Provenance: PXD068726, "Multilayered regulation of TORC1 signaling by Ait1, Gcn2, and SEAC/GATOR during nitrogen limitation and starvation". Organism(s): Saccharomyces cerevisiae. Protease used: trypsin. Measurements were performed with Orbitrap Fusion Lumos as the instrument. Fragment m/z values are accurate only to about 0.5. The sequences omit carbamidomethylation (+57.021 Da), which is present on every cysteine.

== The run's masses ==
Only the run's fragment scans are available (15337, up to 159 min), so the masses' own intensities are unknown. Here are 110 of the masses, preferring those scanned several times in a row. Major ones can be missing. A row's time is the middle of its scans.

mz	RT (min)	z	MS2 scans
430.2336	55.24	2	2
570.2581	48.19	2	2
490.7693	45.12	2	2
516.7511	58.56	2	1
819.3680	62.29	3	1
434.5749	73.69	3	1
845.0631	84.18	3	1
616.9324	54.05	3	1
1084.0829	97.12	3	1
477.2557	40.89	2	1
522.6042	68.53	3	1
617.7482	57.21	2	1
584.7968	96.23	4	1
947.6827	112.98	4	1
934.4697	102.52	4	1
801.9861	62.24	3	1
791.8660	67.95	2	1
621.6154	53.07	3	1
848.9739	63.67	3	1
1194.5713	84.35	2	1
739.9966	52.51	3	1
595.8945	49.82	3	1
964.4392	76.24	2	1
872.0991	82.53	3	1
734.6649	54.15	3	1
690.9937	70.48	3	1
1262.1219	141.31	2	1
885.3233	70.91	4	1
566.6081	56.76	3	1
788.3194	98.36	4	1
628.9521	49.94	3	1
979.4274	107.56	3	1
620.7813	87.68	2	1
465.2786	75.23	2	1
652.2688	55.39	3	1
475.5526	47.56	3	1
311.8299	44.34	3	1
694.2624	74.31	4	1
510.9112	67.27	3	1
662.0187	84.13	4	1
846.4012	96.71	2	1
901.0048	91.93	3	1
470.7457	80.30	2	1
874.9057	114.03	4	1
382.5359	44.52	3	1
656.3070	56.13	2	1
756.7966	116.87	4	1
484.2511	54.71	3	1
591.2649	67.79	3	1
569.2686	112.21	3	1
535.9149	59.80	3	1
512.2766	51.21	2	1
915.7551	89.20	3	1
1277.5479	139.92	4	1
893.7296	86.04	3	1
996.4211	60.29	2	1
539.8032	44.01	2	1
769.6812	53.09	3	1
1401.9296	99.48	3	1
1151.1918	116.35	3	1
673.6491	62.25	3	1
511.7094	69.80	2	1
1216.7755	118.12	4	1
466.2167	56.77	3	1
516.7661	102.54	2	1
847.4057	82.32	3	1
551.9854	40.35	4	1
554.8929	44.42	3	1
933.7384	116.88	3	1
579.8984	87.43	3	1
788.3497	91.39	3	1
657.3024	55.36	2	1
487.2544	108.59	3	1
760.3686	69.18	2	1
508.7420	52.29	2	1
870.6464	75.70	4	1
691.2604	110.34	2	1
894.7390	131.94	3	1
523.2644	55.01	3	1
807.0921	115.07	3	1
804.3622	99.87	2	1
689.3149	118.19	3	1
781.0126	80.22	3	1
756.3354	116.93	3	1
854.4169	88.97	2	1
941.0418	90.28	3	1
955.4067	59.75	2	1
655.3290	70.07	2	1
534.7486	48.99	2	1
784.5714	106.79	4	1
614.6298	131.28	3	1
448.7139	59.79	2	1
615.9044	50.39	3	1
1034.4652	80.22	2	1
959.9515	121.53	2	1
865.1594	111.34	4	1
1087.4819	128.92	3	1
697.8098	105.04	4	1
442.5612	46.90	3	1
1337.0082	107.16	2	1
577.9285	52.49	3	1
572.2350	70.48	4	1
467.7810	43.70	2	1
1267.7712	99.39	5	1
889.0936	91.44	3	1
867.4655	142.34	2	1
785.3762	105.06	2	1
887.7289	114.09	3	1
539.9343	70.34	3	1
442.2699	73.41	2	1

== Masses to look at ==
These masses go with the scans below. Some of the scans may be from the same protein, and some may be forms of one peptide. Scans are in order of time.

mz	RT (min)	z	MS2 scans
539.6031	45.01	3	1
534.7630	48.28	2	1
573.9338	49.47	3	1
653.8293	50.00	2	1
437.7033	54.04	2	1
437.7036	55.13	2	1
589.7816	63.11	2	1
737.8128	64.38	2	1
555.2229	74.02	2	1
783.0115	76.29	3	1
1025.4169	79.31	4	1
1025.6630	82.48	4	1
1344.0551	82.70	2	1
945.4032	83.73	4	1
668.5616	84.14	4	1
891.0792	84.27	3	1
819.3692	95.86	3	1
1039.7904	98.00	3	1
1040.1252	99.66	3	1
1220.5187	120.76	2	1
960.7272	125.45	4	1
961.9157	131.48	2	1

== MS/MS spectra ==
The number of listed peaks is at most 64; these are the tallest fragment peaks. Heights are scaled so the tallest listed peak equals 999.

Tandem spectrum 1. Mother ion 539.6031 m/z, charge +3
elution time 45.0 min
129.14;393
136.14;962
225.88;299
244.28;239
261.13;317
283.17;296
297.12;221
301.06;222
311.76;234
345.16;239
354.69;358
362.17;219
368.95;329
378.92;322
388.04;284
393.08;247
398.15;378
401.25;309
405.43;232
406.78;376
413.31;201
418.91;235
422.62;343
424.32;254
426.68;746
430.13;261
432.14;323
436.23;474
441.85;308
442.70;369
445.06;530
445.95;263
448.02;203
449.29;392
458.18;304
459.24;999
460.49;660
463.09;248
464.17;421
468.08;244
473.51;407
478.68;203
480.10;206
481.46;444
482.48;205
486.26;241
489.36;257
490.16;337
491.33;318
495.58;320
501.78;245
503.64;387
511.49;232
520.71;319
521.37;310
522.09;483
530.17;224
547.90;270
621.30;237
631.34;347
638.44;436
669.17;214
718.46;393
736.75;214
Fragment ions: 261.13 [y2] | 362.17 [y3] | 459.24 [y4] | 530.17 [y5] | 631.34 [y6] | 718.46 [y7] | 398.15 [b3] | 283.17 [b4^2+] | 311.76 [b5^2+] | 368.95 [b6^2+] | 345.16 [y3-NH3] | 401.25 [b7-H3PO4^2+] | 129.14 [a1 or y1-H2O] | 136.14 [immonium Y]
Sequence: RKLS(+79.97)GNYSTAPTNK
P(correct): 98%
Lower-ranked matches: n/a
From: Bromodomain-containing factor 2 (BDF2, Q07442)

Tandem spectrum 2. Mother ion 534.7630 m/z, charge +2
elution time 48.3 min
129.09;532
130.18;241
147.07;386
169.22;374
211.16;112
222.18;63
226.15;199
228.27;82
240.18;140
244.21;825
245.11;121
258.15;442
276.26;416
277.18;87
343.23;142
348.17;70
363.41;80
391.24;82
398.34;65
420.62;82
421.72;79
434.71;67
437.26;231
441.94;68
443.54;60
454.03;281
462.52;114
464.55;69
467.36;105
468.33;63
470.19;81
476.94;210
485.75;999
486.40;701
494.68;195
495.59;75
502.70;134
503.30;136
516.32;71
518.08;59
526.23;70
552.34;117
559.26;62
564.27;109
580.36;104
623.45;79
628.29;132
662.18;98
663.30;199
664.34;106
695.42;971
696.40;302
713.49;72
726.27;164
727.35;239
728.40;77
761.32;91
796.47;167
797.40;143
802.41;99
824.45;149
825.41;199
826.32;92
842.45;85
Fragment ions: 147.07 [y1] | 276.26 [y2] | 391.24 [y3] | 228.27 [b2] | 398.34 [b4] | 129.09 [y1-H2O] | 211.16 [b2-NH3] | 467.36 [b5-H3PO4] | 580.36 [b6-H3PO4] | 695.42 [b7-H3PO4] | 348.17 [b7-H3PO4^2+] | 824.45 [b8-H3PO4] | 485.75 [prec-H3PO4^2+] | 696.40 [b7-H3PO4 iso1]
Sequence: ARVAS(+79.97)IDEK
P(correct): 90%
Lower-ranked matches: n/a
From: 5-methyltetrahydropteroyltriglutamate--homocysteine methyltransferase (MET6, P05694)

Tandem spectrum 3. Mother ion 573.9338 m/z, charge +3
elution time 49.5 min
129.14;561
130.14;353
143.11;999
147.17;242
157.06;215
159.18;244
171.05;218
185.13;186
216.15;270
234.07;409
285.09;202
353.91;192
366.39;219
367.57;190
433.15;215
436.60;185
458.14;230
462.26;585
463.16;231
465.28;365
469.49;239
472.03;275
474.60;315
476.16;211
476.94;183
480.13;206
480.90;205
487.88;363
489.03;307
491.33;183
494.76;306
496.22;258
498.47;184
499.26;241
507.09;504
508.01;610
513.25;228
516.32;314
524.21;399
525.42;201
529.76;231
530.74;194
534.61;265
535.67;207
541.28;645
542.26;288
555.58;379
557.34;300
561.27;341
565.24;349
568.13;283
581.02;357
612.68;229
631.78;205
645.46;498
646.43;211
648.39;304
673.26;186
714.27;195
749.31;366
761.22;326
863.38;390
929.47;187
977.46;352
Fragment ions: 147.17 [y1] | 234.07 [y2] | 462.26 [y4] | 353.91 [y6^2+] | 159.18 [b2] | 508.01 [b9^2+] | 565.24 [b10^2+] | 129.14 [y1-H2O] | 491.33 [b5-H2O] | 516.32 [b10-H3PO4^2+] | 581.02 [b11-H3PO4^2+] | 645.46 [b12-H3PO4^2+] | 216.15 [b3 or y2-H2O] | 541.28 [prec-H3PO4^3+] | 568.13 [prec-H2O^3+] | 463.16 [y4 iso1]
Sequence: TGGHRPQIS(+79.97)DEEVSK
P(correct): 35%
Lower-ranked matches: TGGHRPQLS(+79.97)DEEVSK, probability 35%; T(+79.97)GGHRPQISDEEVSK, probability 30%
From: Uncharacterized protein YLR361C-A (YLR361C-A, Q3E795)

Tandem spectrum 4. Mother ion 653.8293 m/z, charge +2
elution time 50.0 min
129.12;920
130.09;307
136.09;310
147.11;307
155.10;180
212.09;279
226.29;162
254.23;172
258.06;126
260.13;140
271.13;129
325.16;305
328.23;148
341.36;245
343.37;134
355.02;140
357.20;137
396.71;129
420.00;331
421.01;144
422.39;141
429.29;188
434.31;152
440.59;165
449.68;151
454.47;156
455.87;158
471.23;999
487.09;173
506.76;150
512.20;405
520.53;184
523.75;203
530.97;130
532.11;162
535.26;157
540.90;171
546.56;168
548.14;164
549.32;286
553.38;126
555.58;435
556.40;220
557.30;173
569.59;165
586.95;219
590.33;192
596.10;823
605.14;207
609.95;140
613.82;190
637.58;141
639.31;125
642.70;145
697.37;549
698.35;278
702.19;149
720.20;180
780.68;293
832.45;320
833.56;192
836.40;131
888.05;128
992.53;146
Fragment ions: 147.11 [y1] | 260.13 [y2] | 471.23 [y4] | 697.37 [y6] | 271.13 [b3] | 429.29 [b5] | 836.40 [b8] | 129.12 [y1-H2O] | 357.20 [y3-NH3] | 254.23 [b3-NH3] | 325.16 [b4-NH3] | 512.20 [b6-H3PO4] | 698.35 [y6 iso1]
Sequence: KAAAST(+79.97)PEPNLK
P(correct): 95%
Lower-ranked matches: n/a
From: Actin cytoskeleton-regulatory complex protein SLA1 (SLA1, P32790)

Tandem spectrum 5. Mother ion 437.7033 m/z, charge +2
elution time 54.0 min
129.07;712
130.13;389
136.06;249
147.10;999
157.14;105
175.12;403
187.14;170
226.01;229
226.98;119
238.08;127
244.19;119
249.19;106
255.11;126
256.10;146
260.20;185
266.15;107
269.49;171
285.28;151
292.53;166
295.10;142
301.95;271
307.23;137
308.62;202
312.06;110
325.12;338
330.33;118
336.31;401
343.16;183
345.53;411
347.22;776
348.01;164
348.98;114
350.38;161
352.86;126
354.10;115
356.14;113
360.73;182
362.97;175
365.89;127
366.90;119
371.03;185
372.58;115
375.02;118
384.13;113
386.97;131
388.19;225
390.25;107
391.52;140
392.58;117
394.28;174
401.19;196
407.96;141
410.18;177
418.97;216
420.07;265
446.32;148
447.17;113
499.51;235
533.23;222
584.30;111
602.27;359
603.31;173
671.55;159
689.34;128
Fragment ions: 260.20 [y2] | 347.22 [y3] | 446.32 [y4] | 533.23 [y5] | 394.28 [y7^2+] | 175.12 [b2] | 129.07 [y1-H2O] | 602.27 [y6-H3PO4] | 689.34 [y7-H3PO4] | 157.14 [b2-H2O] | 147.10 [y1 or a2] | 603.31 [y6-H3PO4 iso1]
Sequence: SSS(+79.97)SVSLK
P(correct): 80%
Lower-ranked matches: SSSS(+79.97)VSLK, probability 10%
From: Glycerol-3-phosphate dehydrogenase [NAD(+)] 1 (GPD1, Q00055)

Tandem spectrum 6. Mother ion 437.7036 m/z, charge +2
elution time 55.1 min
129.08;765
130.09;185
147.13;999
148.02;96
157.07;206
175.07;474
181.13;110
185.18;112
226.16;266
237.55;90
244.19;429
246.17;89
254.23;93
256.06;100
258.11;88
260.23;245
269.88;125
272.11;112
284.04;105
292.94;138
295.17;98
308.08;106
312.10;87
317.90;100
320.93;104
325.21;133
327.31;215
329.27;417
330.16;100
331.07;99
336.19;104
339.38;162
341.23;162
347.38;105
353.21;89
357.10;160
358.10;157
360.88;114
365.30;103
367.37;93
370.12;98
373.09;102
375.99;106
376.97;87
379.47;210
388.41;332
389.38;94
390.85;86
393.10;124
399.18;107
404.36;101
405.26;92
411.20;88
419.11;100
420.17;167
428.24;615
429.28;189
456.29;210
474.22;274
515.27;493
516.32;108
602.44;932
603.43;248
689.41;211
Fragment ions: 260.23 [y2] | 347.38 [y3] | 175.07 [b2] | 129.08 [y1-H2O] | 515.27 [y5-H3PO4] | 602.44 [y6-H3PO4] | 689.41 [y7-H3PO4] | 157.07 [b2-H2O] | 244.19 [b3-H2O] | 411.20 [b4-H2O] | 147.13 [y1 or a2] | 388.41 [prec-H3PO4^2+] | 516.32 [y5-H3PO4 iso1] | 603.43 [y6-H3PO4 iso1]
Sequence: SSSS(+79.97)VSLK
P(correct): 85%
Lower-ranked matches: SSS(+79.97)SVSLK, probability 10%
From: Glycerol-3-phosphate dehydrogenase [NAD(+)] 1 (GPD1, Q00055)

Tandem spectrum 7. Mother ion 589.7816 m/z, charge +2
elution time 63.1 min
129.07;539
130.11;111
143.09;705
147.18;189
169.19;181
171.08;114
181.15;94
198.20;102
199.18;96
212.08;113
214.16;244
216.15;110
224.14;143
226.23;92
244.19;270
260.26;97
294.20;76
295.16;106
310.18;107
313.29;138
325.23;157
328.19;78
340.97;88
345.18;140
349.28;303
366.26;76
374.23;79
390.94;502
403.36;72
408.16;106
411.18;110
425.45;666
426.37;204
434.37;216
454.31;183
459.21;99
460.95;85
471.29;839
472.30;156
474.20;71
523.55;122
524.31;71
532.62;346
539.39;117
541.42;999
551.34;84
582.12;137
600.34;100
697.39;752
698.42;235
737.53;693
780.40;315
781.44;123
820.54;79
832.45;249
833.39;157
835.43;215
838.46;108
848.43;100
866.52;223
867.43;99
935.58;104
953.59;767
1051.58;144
Compared with scan 4, this peptide measures about 128.10 Da lighter. The peaks in common include that scan's y1, y2, y4 and y6. Shifted by that mass: that scan's b3 to 143.09 (b2 here).
Fragment ions: 147.18 [y1] | 260.26 [y2] | 374.23 [y3] | 471.29 [y4] | 600.34 [y5] | 697.39 [y6] | 349.28 [y6^2+] | 143.09 [b2] | 214.16 [b3] | 129.07 [y1-H2O] | 454.31 [y4-NH3] | 780.40 [y7-H3PO4] | 390.94 [y7-H3PO4^2+] | 434.37 [y8-H3PO4^2+] | 474.20 [y8-H2O^2+] | 472.30 [y4 iso1] | 698.42 [y6 iso1] | 781.44 [y7-H3PO4 iso1]
Sequence: AAAST(+79.97)PEPNLK
P(correct): 85%
Lower-ranked matches: AAAS(+79.97)TPEPNLK, probability 10%
From: Actin cytoskeleton-regulatory complex protein SLA1 (SLA1, P32790)

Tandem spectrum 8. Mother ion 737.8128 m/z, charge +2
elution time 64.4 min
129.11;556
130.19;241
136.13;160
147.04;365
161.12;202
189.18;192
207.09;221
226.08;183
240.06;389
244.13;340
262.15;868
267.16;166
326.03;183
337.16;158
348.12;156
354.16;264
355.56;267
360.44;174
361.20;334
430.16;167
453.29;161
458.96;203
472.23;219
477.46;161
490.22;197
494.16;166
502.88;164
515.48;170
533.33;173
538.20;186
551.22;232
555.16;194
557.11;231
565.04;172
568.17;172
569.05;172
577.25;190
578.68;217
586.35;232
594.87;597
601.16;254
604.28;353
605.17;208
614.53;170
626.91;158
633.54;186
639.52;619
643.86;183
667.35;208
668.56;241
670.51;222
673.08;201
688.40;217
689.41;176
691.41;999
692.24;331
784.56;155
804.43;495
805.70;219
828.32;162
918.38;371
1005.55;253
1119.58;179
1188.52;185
Fragment ions: 147.04 [y1] | 262.15 [y2] | 361.20 [y3] | 490.22 [y4] | 604.28 [y5] | 691.41 [y6] | 804.43 [y7] | 918.38 [y8] | 643.86 [y11^2+] | 189.18 [b2] | 557.11 [b5] | 129.11 [y1-H2O] | 244.13 [y2-H2O] | 472.23 [y4-H2O] | 551.22 [y10-H3PO4^2+] | 1188.52 [y11-H3PO4] | 594.87 [y11-H3PO4^2+] | 161.12 [a2] | 692.24 [y6 iso1]
Sequence: STSNS(+79.97)NLSNEVDK
P(correct): 65%
Lower-ranked matches: STS(+79.97)NSNLSNEVDK, probability 35%
From: Putative uncharacterized protein YLR053C (YLR053C, Q12026)

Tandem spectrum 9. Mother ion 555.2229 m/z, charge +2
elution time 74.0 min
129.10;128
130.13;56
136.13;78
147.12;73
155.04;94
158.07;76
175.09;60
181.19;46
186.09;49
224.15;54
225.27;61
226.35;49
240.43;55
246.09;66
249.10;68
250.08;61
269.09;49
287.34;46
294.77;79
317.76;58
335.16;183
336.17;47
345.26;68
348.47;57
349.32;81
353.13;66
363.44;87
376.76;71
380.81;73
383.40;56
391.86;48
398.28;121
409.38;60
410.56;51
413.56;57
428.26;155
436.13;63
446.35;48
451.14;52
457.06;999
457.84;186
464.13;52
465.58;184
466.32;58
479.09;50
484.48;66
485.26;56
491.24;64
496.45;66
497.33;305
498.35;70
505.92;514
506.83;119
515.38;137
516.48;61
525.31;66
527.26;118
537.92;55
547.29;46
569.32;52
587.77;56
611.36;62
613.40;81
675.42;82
Fragment ions: 175.09 [y1] | 345.26 [y3] | 446.35 [y4] | 613.40 [y5] | 497.33 [b4] | 515.38 [y5-H3PO4] | 398.28 [y7-H3PO4^2+] | 505.92 [prec-H3PO4^2+] | 498.35 [b4 iso1] | 516.48 [y5-H3PO4 iso1]
Sequence: ESS(+79.97)IS(+79.97)TVAR
P(correct): 35%
Lower-ranked matches: ES(+79.97)SIS(+79.97)TVAR, probability 25%; ESS(+79.97)IST(+79.97)VAR, probability 20%; ES(+79.97)SIST(+79.97)VAR, probability 10%
From: Defect at low temperature protein 1 (DLT1, Q04216)

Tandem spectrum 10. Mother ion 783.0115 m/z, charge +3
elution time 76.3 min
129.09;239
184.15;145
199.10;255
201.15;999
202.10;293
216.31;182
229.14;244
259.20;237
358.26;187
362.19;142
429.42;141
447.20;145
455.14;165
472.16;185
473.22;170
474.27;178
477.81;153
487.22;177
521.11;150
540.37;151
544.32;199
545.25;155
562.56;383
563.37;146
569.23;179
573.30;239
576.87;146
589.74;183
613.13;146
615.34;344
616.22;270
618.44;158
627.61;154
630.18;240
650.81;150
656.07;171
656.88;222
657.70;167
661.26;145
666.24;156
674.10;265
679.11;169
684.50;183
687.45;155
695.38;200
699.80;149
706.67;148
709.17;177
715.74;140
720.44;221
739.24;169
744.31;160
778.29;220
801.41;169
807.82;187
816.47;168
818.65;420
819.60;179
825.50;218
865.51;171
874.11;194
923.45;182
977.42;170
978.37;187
Fragment ions: 362.19 [y3] | 562.56 [y5] | 977.42 [y9] | 874.11 [y16^2+] | 229.14 [b2] | 358.26 [b3] | 487.22 [b4] | 801.41 [b7] | 474.27 [y4-NH3] | 544.32 [y5-H2O] | 201.15 [a2] | 563.37 [y5 iso1]
Sequence: DIEEINSTSS(+79.97)NVGKDDAENTK picked at isotope +1
P(correct): 60%
Lower-ranked matches: DIEEINSTS(+79.97)SNVGKDDAENTK picked at isotope +1, probability 15%; DIEEINS(+79.97)TSSNVGKDDAENTK picked at isotope +1, probability 5%; DIEEINST(+79.97)SSNVGKDDAENTK picked at isotope +1, probability 5%
From: Binder of USO1 and GRH1 protein 1 (BUG1, Q12191)

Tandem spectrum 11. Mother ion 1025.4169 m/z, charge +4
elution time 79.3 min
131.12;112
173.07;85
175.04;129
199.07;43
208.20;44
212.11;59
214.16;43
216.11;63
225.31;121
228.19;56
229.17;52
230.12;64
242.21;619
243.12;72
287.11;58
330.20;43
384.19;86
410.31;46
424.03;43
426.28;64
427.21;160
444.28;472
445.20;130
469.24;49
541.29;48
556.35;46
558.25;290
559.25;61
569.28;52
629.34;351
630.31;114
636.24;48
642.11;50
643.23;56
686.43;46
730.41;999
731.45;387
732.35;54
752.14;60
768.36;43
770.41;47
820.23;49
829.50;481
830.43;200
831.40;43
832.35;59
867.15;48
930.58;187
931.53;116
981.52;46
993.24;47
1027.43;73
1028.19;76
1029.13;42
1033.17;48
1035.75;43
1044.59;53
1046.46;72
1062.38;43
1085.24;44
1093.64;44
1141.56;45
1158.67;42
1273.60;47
Fragment ions: 175.04 [y1] | 444.28 [y4] | 558.25 [y5] | 629.34 [y6] | 730.41 [y7] | 829.50 [y8] | 930.58 [y9] | 1044.59 [y10] | 1158.67 [y11] | 242.21 [b2] | 469.24 [b4] | 228.19 [y2-H2O] | 330.20 [y3-NH3] | 426.28 [y4-H2O] | 427.21 [y4-NH3] | 541.29 [y5-NH3] | 1141.56 [y11-NH3] | 768.36 [b7-H3PO4] | 214.16 [a2] | 445.20 [y4 iso1] | 559.25 [y5 iso1] | 630.31 [y6 iso1] | 731.45 [y7 iso1] | 830.43 [y8 iso1] | 931.53 [y9 iso1]
Sequence: LQINDS(+79.97)DNDNDDNNNDNNKGDGNDDDNNTVTANPTAR
P(correct): 90%
Lower-ranked matches: n/a
From: Uncharacterized protein YJR012C (YJR012C, P47087)

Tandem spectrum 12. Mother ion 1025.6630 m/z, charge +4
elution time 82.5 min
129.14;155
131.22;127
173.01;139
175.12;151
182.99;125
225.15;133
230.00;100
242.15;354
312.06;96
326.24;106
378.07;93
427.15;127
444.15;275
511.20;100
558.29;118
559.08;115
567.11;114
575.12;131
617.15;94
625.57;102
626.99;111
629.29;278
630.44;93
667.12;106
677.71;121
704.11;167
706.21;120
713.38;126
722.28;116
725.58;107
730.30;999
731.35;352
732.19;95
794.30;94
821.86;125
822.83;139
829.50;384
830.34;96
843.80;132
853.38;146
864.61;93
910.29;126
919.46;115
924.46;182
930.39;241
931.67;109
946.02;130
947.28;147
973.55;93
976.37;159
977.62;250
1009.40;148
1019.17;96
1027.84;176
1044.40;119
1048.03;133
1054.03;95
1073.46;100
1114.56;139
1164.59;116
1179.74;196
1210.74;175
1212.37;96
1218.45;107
Fragment ions: 175.12 [y1] | 444.15 [y4] | 558.29 [y5] | 629.29 [y6] | 730.30 [y7] | 829.50 [y8] | 930.39 [y9] | 242.15 [b2] | 427.15 [y4-NH3] | 1054.03 [b18-H2O^2+] | 630.44 [y6 iso1] | 731.35 [y7 iso1] | 830.34 [y8 iso1]
Sequence: LQINDS(+79.97)DNDNDDNNNDNNKGDGNDDDNNTVTANPTAR picked at isotope +1
P(correct): 30%
Lower-ranked matches: LQINDSDNDNDDNNNDNN(+0.98)KGDGNDDDNNT(+79.97)VTANPTAR, probability 5%; LQIN(+0.98)DSDNDNDDNNNDNNKGDGNDDDNNT(+79.97)VTANPTAR, probability 5%; LQINDSDNDNDDNNN(+0.98)DNNKGDGNDDDNNT(+79.97)VTANPTAR, probability 5%
From: Uncharacterized protein YJR012C (YJR012C, P47087), if the peptide is right

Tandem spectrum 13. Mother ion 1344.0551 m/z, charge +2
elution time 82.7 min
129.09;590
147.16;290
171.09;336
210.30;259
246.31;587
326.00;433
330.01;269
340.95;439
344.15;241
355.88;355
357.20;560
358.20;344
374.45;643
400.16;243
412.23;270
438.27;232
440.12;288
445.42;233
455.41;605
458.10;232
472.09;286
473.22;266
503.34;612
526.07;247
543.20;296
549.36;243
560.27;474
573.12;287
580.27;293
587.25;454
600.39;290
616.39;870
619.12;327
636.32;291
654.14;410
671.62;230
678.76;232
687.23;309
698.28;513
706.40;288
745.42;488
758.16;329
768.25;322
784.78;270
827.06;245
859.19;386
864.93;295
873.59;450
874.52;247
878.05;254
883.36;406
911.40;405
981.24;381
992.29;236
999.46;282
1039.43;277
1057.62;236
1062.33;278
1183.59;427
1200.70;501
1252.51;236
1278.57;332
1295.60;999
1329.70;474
Fragment ions: 147.16 [y1] | 246.31 [y2] | 374.45 [y3] | 503.34 [y4] | 616.39 [y5] | 745.42 [y6] | 873.59 [y7] | 445.42 [b4] | 560.27 [b5] | 129.09 [y1-H2O] | 1200.70 [y10-H3PO4] | 1329.70 [y11-H3PO4] | 543.20 [b5-NH3] | 999.46 [b9-NH3] | 874.52 [y7 iso1]
Sequence: SENNDQNDVDEES(+79.97)EEKEIEQVK
P(correct): 98%
Lower-ranked matches: n/a
From: Binder of USO1 and GRH1 protein 1 (BUG1, Q12191)

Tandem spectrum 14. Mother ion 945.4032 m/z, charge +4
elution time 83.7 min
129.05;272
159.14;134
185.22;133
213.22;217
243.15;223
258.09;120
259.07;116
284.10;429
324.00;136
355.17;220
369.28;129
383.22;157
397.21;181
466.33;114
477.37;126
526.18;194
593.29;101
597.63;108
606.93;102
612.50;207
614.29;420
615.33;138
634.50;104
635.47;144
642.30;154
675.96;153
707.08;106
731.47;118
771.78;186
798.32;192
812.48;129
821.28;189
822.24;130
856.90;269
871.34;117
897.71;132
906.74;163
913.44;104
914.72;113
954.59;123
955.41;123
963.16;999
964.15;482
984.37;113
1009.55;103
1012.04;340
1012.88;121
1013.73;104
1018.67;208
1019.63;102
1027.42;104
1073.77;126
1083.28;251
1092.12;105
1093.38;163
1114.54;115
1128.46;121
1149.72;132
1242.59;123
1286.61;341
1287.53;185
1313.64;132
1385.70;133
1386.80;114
Fragment ions: nothing assigned
Sequence: no reliable match

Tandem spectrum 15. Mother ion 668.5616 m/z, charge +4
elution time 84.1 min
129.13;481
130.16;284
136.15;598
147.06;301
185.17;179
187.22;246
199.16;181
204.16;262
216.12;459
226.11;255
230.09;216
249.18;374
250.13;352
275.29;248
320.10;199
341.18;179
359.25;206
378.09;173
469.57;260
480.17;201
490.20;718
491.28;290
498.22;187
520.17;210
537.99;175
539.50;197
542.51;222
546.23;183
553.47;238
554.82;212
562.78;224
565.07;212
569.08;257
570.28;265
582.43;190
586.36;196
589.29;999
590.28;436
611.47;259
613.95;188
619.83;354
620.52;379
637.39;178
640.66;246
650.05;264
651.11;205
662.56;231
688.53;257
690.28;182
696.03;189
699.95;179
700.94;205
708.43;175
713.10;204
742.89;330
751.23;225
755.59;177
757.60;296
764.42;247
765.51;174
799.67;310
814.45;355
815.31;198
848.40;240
Fragment ions: 147.06 [y1] | 204.16 [y2] | 275.29 [y3] | 490.20 [y6] | 589.29 [y7] | 688.53 [y8] | 216.12 [b2] | 249.18 [b4^2+] | 799.67 [b22^3+] | 129.13 [y1-H2O] | 480.17 [b4-NH3] | 586.36 [b11-H3PO4^2+] | 708.43 [b13-H3PO4^2+] | 491.28 [y6 iso1] | 590.28 [y7 iso1]
Sequence: SKS(+79.97)NANASWKDDELQNDVVGSAAGK
P(correct): 70%
Lower-ranked matches: SKSNANAS(+79.97)WKDDELQNDVVGSAAGK, probability 25%
From: Actin cytoskeleton-regulatory complex protein SLA1 (SLA1, P32790)

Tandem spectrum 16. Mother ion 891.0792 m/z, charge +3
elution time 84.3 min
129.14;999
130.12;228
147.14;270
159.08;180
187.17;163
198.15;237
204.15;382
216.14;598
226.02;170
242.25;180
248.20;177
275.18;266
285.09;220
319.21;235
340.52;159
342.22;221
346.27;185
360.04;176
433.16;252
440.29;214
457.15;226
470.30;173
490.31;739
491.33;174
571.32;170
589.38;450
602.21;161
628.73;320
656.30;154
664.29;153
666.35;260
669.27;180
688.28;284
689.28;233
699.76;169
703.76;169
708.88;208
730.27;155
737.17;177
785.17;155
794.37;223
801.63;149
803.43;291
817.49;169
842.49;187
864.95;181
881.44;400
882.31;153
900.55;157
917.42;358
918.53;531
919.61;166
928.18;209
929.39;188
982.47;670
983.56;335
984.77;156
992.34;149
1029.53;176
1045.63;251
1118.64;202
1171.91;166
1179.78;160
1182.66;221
Fragment ions: 147.14 [y1] | 204.15 [y2] | 275.18 [y3] | 346.27 [y4] | 433.16 [y5] | 490.31 [y6] | 589.38 [y7] | 688.28 [y8] | 803.43 [y9] | 917.42 [y10] | 1045.63 [y11] | 216.14 [b2] | 602.21 [b6] | 992.34 [b17^2+] | 129.14 [y1-H2O] | 1179.78 [y23-H3PO4^2+] | 198.15 [b2-H2O] | 470.30 [b5-H2O] | 656.30 [b7-NH3] | 159.08 [immonium W] | 491.33 [y6 iso1]
Sequence: SKSNANAS(+79.97)WKDDELQNDVVGSAAGK
P(correct): 80%
Lower-ranked matches: SKS(+79.97)NANASWKDDELQNDVVGSAAGK, probability 15%
From: Actin cytoskeleton-regulatory complex protein SLA1 (SLA1, P32790)

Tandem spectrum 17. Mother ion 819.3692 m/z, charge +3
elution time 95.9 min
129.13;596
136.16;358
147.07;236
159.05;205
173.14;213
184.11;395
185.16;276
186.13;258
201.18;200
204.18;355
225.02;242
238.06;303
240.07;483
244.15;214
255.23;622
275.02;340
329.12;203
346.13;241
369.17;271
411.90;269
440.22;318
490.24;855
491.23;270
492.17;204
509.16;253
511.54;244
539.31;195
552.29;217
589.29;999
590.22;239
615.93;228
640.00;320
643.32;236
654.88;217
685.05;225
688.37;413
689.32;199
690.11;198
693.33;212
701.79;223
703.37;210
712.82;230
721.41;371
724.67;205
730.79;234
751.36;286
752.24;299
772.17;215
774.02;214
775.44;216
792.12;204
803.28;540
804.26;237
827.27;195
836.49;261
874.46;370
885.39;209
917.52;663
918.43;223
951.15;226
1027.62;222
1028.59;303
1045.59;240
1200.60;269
Fragment ions: 147.07 [y1] | 204.18 [y2] | 275.02 [y3] | 346.13 [y4] | 490.24 [y6] | 589.29 [y7] | 688.37 [y8] | 803.28 [y9] | 917.52 [y10] | 1045.59 [y11] | 701.79 [y14^2+] | 827.27 [b14^2+] | 129.13 [y1-H2O] | 329.12 [y4-NH3] | 184.11 [b2-H3PO4] | 255.23 [b3-H3PO4] | 369.17 [b4-H3PO4] | 440.22 [b5-H3PO4] | 721.41 [b13-H3PO4^2+] | 159.05 [immonium W] | 491.23 [y6 iso1] | 590.22 [y7 iso1] | 689.32 [y8 iso1] | 804.26 [y9 iso1] | 918.43 [y10 iso1]
Sequence: S(+79.97)NANASWKDDELQNDVVGSAAGK
P(correct): 90%
Lower-ranked matches: SNANAS(+79.97)WKDDELQNDVVGSAAGK, probability 10%
From: Actin cytoskeleton-regulatory complex protein SLA1 (SLA1, P32790)

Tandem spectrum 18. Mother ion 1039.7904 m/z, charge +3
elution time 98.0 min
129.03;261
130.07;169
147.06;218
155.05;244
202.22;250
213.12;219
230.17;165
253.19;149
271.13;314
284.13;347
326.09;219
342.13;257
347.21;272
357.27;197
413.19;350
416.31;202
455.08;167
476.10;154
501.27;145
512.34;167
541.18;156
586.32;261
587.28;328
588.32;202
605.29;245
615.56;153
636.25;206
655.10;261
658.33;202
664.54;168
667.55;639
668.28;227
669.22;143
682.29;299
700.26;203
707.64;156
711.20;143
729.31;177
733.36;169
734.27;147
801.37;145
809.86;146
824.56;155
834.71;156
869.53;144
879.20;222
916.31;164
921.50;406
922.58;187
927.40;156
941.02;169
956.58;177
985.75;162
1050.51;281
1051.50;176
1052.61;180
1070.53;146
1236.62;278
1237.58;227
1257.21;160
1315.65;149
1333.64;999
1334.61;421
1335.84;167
Fragment ions: 147.06 [y1] | 347.21 [y3] | 605.29 [y5] | 733.36 [y6] | 921.50 [y8] | 1050.51 [y9] | 1236.62 [y11] | 1333.64 [y12] | 667.55 [y12^2+] | 202.22 [b2] | 1257.21 [b25^2+] | 1315.65 [y12-H2O] | 271.13 [b3-H2O] | 342.13 [b4-H2O] | 587.28 [b7-H3PO4] | 985.75 [b21-H3PO4^2+] | 700.26 [b8-H3PO4 or b15-H3PO4^2+] | 922.58 [y8 iso1] | 1051.50 [y9 iso1] | 1237.58 [y11 iso1] | 1334.61 [y12 iso1]
Sequence: NSSATGS(+79.97)IGSETPDLEGTPGEESTQEETVK
P(correct): 20%
Lower-ranked matches: NSS(+79.97)ATGSIGSETPDLEGTPGEESTQEETVK, probability 20%; NSSATGSIGSET(+79.97)PDLEGTPGEESTQEETVK, probability 20%; NSSATGSIGSETPDLEGT(+79.97)PGEESTQEETVK, probability 15%
From: Binder of USO1 and GRH1 protein 1 (BUG1, Q12191), if the peptide is right

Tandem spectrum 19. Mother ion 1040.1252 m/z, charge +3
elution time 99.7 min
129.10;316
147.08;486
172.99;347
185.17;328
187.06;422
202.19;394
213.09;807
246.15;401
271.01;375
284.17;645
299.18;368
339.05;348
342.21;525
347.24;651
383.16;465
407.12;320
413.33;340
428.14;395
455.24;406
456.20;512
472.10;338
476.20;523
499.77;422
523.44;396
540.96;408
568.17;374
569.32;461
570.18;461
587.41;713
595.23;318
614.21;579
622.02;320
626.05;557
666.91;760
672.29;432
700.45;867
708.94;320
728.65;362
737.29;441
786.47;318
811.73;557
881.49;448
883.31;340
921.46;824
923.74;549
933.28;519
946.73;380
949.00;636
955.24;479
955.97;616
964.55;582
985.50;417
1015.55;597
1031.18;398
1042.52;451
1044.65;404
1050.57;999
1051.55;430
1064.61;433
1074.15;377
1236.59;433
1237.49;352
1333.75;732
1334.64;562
Fragment ions: 147.08 [y1] | 246.15 [y2] | 347.24 [y3] | 476.20 [y4] | 921.46 [y8] | 1050.57 [y9] | 1236.59 [y11] | 1333.75 [y12] | 202.19 [b2] | 129.10 [y1-H2O] | 985.50 [b21-H3PO4^2+] | 1051.55 [y9 iso1] | 1237.49 [y11 iso1] | 1334.64 [y12 iso1]
Sequence: NSSATGSIGSETPDLEGT(+79.97)PGEESTQEETVK picked at isotope +1
P(correct): 80%
Lower-ranked matches: n/a
From: Binder of USO1 and GRH1 protein 1 (BUG1, Q12191), if the peptide is right

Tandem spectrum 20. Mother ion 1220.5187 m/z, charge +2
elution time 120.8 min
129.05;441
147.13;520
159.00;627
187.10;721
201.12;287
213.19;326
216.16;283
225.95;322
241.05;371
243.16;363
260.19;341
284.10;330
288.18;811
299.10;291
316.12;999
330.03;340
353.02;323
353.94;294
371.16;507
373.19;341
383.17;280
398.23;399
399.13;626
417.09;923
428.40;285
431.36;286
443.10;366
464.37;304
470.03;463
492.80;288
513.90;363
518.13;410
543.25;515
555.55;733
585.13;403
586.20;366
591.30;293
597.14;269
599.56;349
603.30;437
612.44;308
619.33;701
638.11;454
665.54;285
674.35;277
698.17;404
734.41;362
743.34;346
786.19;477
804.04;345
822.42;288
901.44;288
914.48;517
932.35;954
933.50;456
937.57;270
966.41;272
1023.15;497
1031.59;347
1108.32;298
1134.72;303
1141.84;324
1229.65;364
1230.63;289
Fragment ions: nothing assigned
Sequence: unassigned

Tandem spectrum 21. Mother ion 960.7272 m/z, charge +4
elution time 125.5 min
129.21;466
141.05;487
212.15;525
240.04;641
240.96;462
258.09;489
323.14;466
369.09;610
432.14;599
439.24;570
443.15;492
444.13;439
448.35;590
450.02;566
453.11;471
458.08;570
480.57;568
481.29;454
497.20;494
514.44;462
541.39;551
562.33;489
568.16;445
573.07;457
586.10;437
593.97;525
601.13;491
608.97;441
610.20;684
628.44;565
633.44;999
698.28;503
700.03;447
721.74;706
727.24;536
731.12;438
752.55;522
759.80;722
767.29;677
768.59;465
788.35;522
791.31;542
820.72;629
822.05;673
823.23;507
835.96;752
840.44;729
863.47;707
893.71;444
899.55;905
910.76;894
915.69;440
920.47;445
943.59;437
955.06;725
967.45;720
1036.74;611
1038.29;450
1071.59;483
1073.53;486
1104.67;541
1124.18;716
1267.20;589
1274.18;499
Fragment ions: 541.39 [y4] | 863.47 [y7] | 1073.53 [y9] | 1071.59 [y20^2+] | 258.09 [b2] | 767.29 [b8] | 967.45 [b10]
Sequence: QEQAPAAAEAPAAT(+79.97)PAAAPASAAVLPTNFLPPPQHNDR picked at isotope +1
P(correct): 55%
Lower-ranked matches: n/a
From: Actin cytoskeleton-regulatory complex protein SLA1 (SLA1, P32790), if the peptide is right

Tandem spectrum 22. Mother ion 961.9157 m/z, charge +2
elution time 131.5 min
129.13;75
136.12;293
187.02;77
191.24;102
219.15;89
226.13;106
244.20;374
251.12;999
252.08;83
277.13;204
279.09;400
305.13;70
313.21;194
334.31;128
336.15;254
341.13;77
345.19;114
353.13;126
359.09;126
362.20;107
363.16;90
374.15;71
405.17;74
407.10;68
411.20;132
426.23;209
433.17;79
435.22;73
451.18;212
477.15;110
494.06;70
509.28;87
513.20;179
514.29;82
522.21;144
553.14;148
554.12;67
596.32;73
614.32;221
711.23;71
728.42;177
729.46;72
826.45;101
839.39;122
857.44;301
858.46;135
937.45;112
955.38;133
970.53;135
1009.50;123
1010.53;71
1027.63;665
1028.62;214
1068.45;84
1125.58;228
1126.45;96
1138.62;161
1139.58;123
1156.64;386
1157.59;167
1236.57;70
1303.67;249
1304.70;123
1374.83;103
Fragment ions: 244.20 [y2] | 411.20 [y3] | 826.45 [y7] | 955.38 [y8] | 1068.45 [y9] | 1125.58 [y10] | 279.09 [b2] | 336.15 [b3] | 451.18 [b4] | 522.21 [b5] | 129.13 [y1-H2O] | 226.13 [y2-H2O] | 313.21 [y3-H3PO4] | 426.23 [y4-H3PO4] | 614.32 [y6-H3PO4] | 728.42 [y7-H3PO4] | 857.44 [y8-H3PO4] | 937.45 [y8-H2O] | 970.53 [y9-H3PO4] | 1027.63 [y10-H3PO4] | 1156.64 [y11-H3PO4] | 1236.57 [y11-H2O] | 1303.67 [y12-H3PO4] | 1374.83 [y13-H3PO4] | 433.17 [b4-H2O] | 251.12 [a2] | 136.12 [immonium Y] | 729.46 [y7-H3PO4 iso1] | 858.46 [y8-H3PO4 iso1] | 1028.62 [y10-H3PO4 iso1] | 1126.45 [y10 iso1] | 1157.59 [y11-H3PO4 iso1] | 1304.70 [y12-H3PO4 iso1]
Sequence: DYGDAFEGIENTSLS(+79.97)PK
P(correct): 99%
Lower-ranked matches: n/a
From: Transcriptional modulator WTM1 (WTM1, Q12363)

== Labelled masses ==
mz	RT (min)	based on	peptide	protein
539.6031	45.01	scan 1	RKLS(+79.97)GNYSTAPTNK	BDF2
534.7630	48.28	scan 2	ARVAS(+79.97)IDEK	MET6
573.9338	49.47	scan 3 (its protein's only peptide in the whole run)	TGGHRPQIS(+79.97)DEEVSK (site uncertain)	YLR361C-A (rests on one peptide)
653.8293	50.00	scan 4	KAAAST(+79.97)PEPNLK	SLA1
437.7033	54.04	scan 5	SSS(+79.97)SVSLK (site uncertain)	GPD1
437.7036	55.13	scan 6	SSSS(+79.97)VSLK (site uncertain)	GPD1
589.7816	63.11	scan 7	AAAST(+79.97)PEPNLK (site uncertain)	SLA1
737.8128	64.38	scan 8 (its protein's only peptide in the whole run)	STSNS(+79.97)NLSNEVDK (site uncertain)	YLR053C (rests on one peptide)
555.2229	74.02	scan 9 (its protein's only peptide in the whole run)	ESS(+79.97)IS(+79.97)TVAR (site uncertain)	DLT1 (rests on one peptide)
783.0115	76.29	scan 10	DIEEINSTSS(+79.97)NVGKDDAENTK picked at isotope +1 (site uncertain)	BUG1
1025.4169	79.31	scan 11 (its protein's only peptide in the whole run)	LQINDS(+79.97)DNDNDDNNNDNNKGDGNDDDNNTVTANPTAR	YJR012C (rests on one peptide)
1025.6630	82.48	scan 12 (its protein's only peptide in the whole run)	LQINDS(+79.97)DNDNDDNNNDNNKGDGNDDDNNTVTANPTAR picked at isotope +1 (only a guess)	YJR012C, if the peptide is right (rests on one peptide)
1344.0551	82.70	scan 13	SENNDQNDVDEES(+79.97)EEKEIEQVK	BUG1
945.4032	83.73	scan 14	unassigned	-
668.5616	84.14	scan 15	SKS(+79.97)NANASWKDDELQNDVVGSAAGK (site uncertain)	SLA1
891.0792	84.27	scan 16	SKSNANAS(+79.97)WKDDELQNDVVGSAAGK (site uncertain)	SLA1
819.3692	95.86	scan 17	S(+79.97)NANASWKDDELQNDVVGSAAGK (site uncertain)	SLA1
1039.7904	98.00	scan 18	NSSATGS(+79.97)IGSETPDLEGTPGEESTQEETVK (only a guess)	BUG1, if the peptide is right
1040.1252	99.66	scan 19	NSSATGSIGSETPDLEGT(+79.97)PGEESTQEETVK picked at isotope +1 (uncertain)	BUG1, if the peptide is right
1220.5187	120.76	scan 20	unassigned	-
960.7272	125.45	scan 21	QEQAPAAAEAPAAT(+79.97)PAAAPASAAVLPTNFLPPPQHNDR picked at isotope +1 (uncertain)	SLA1, if the peptide is right
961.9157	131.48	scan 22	DYGDAFEGIENTSLS(+79.97)PK	WTM1

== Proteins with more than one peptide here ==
- Scans 4, 7, 15, 16 and 17: 4 peptides of Actin cytoskeleton-regulatory complex protein SLA1 (SLA1, P32790). These scans cover residues 447-471 and 813-824 of its 1244 residues. Scan 21 may belong here too.
- Scans 10 and 13: 2 peptides of Binder of USO1 and GRH1 protein 1 (BUG1, Q12191). These scans cover residues 75-96 and 106-126 of its 341 residues. Scans 18 and 19 may belong here too.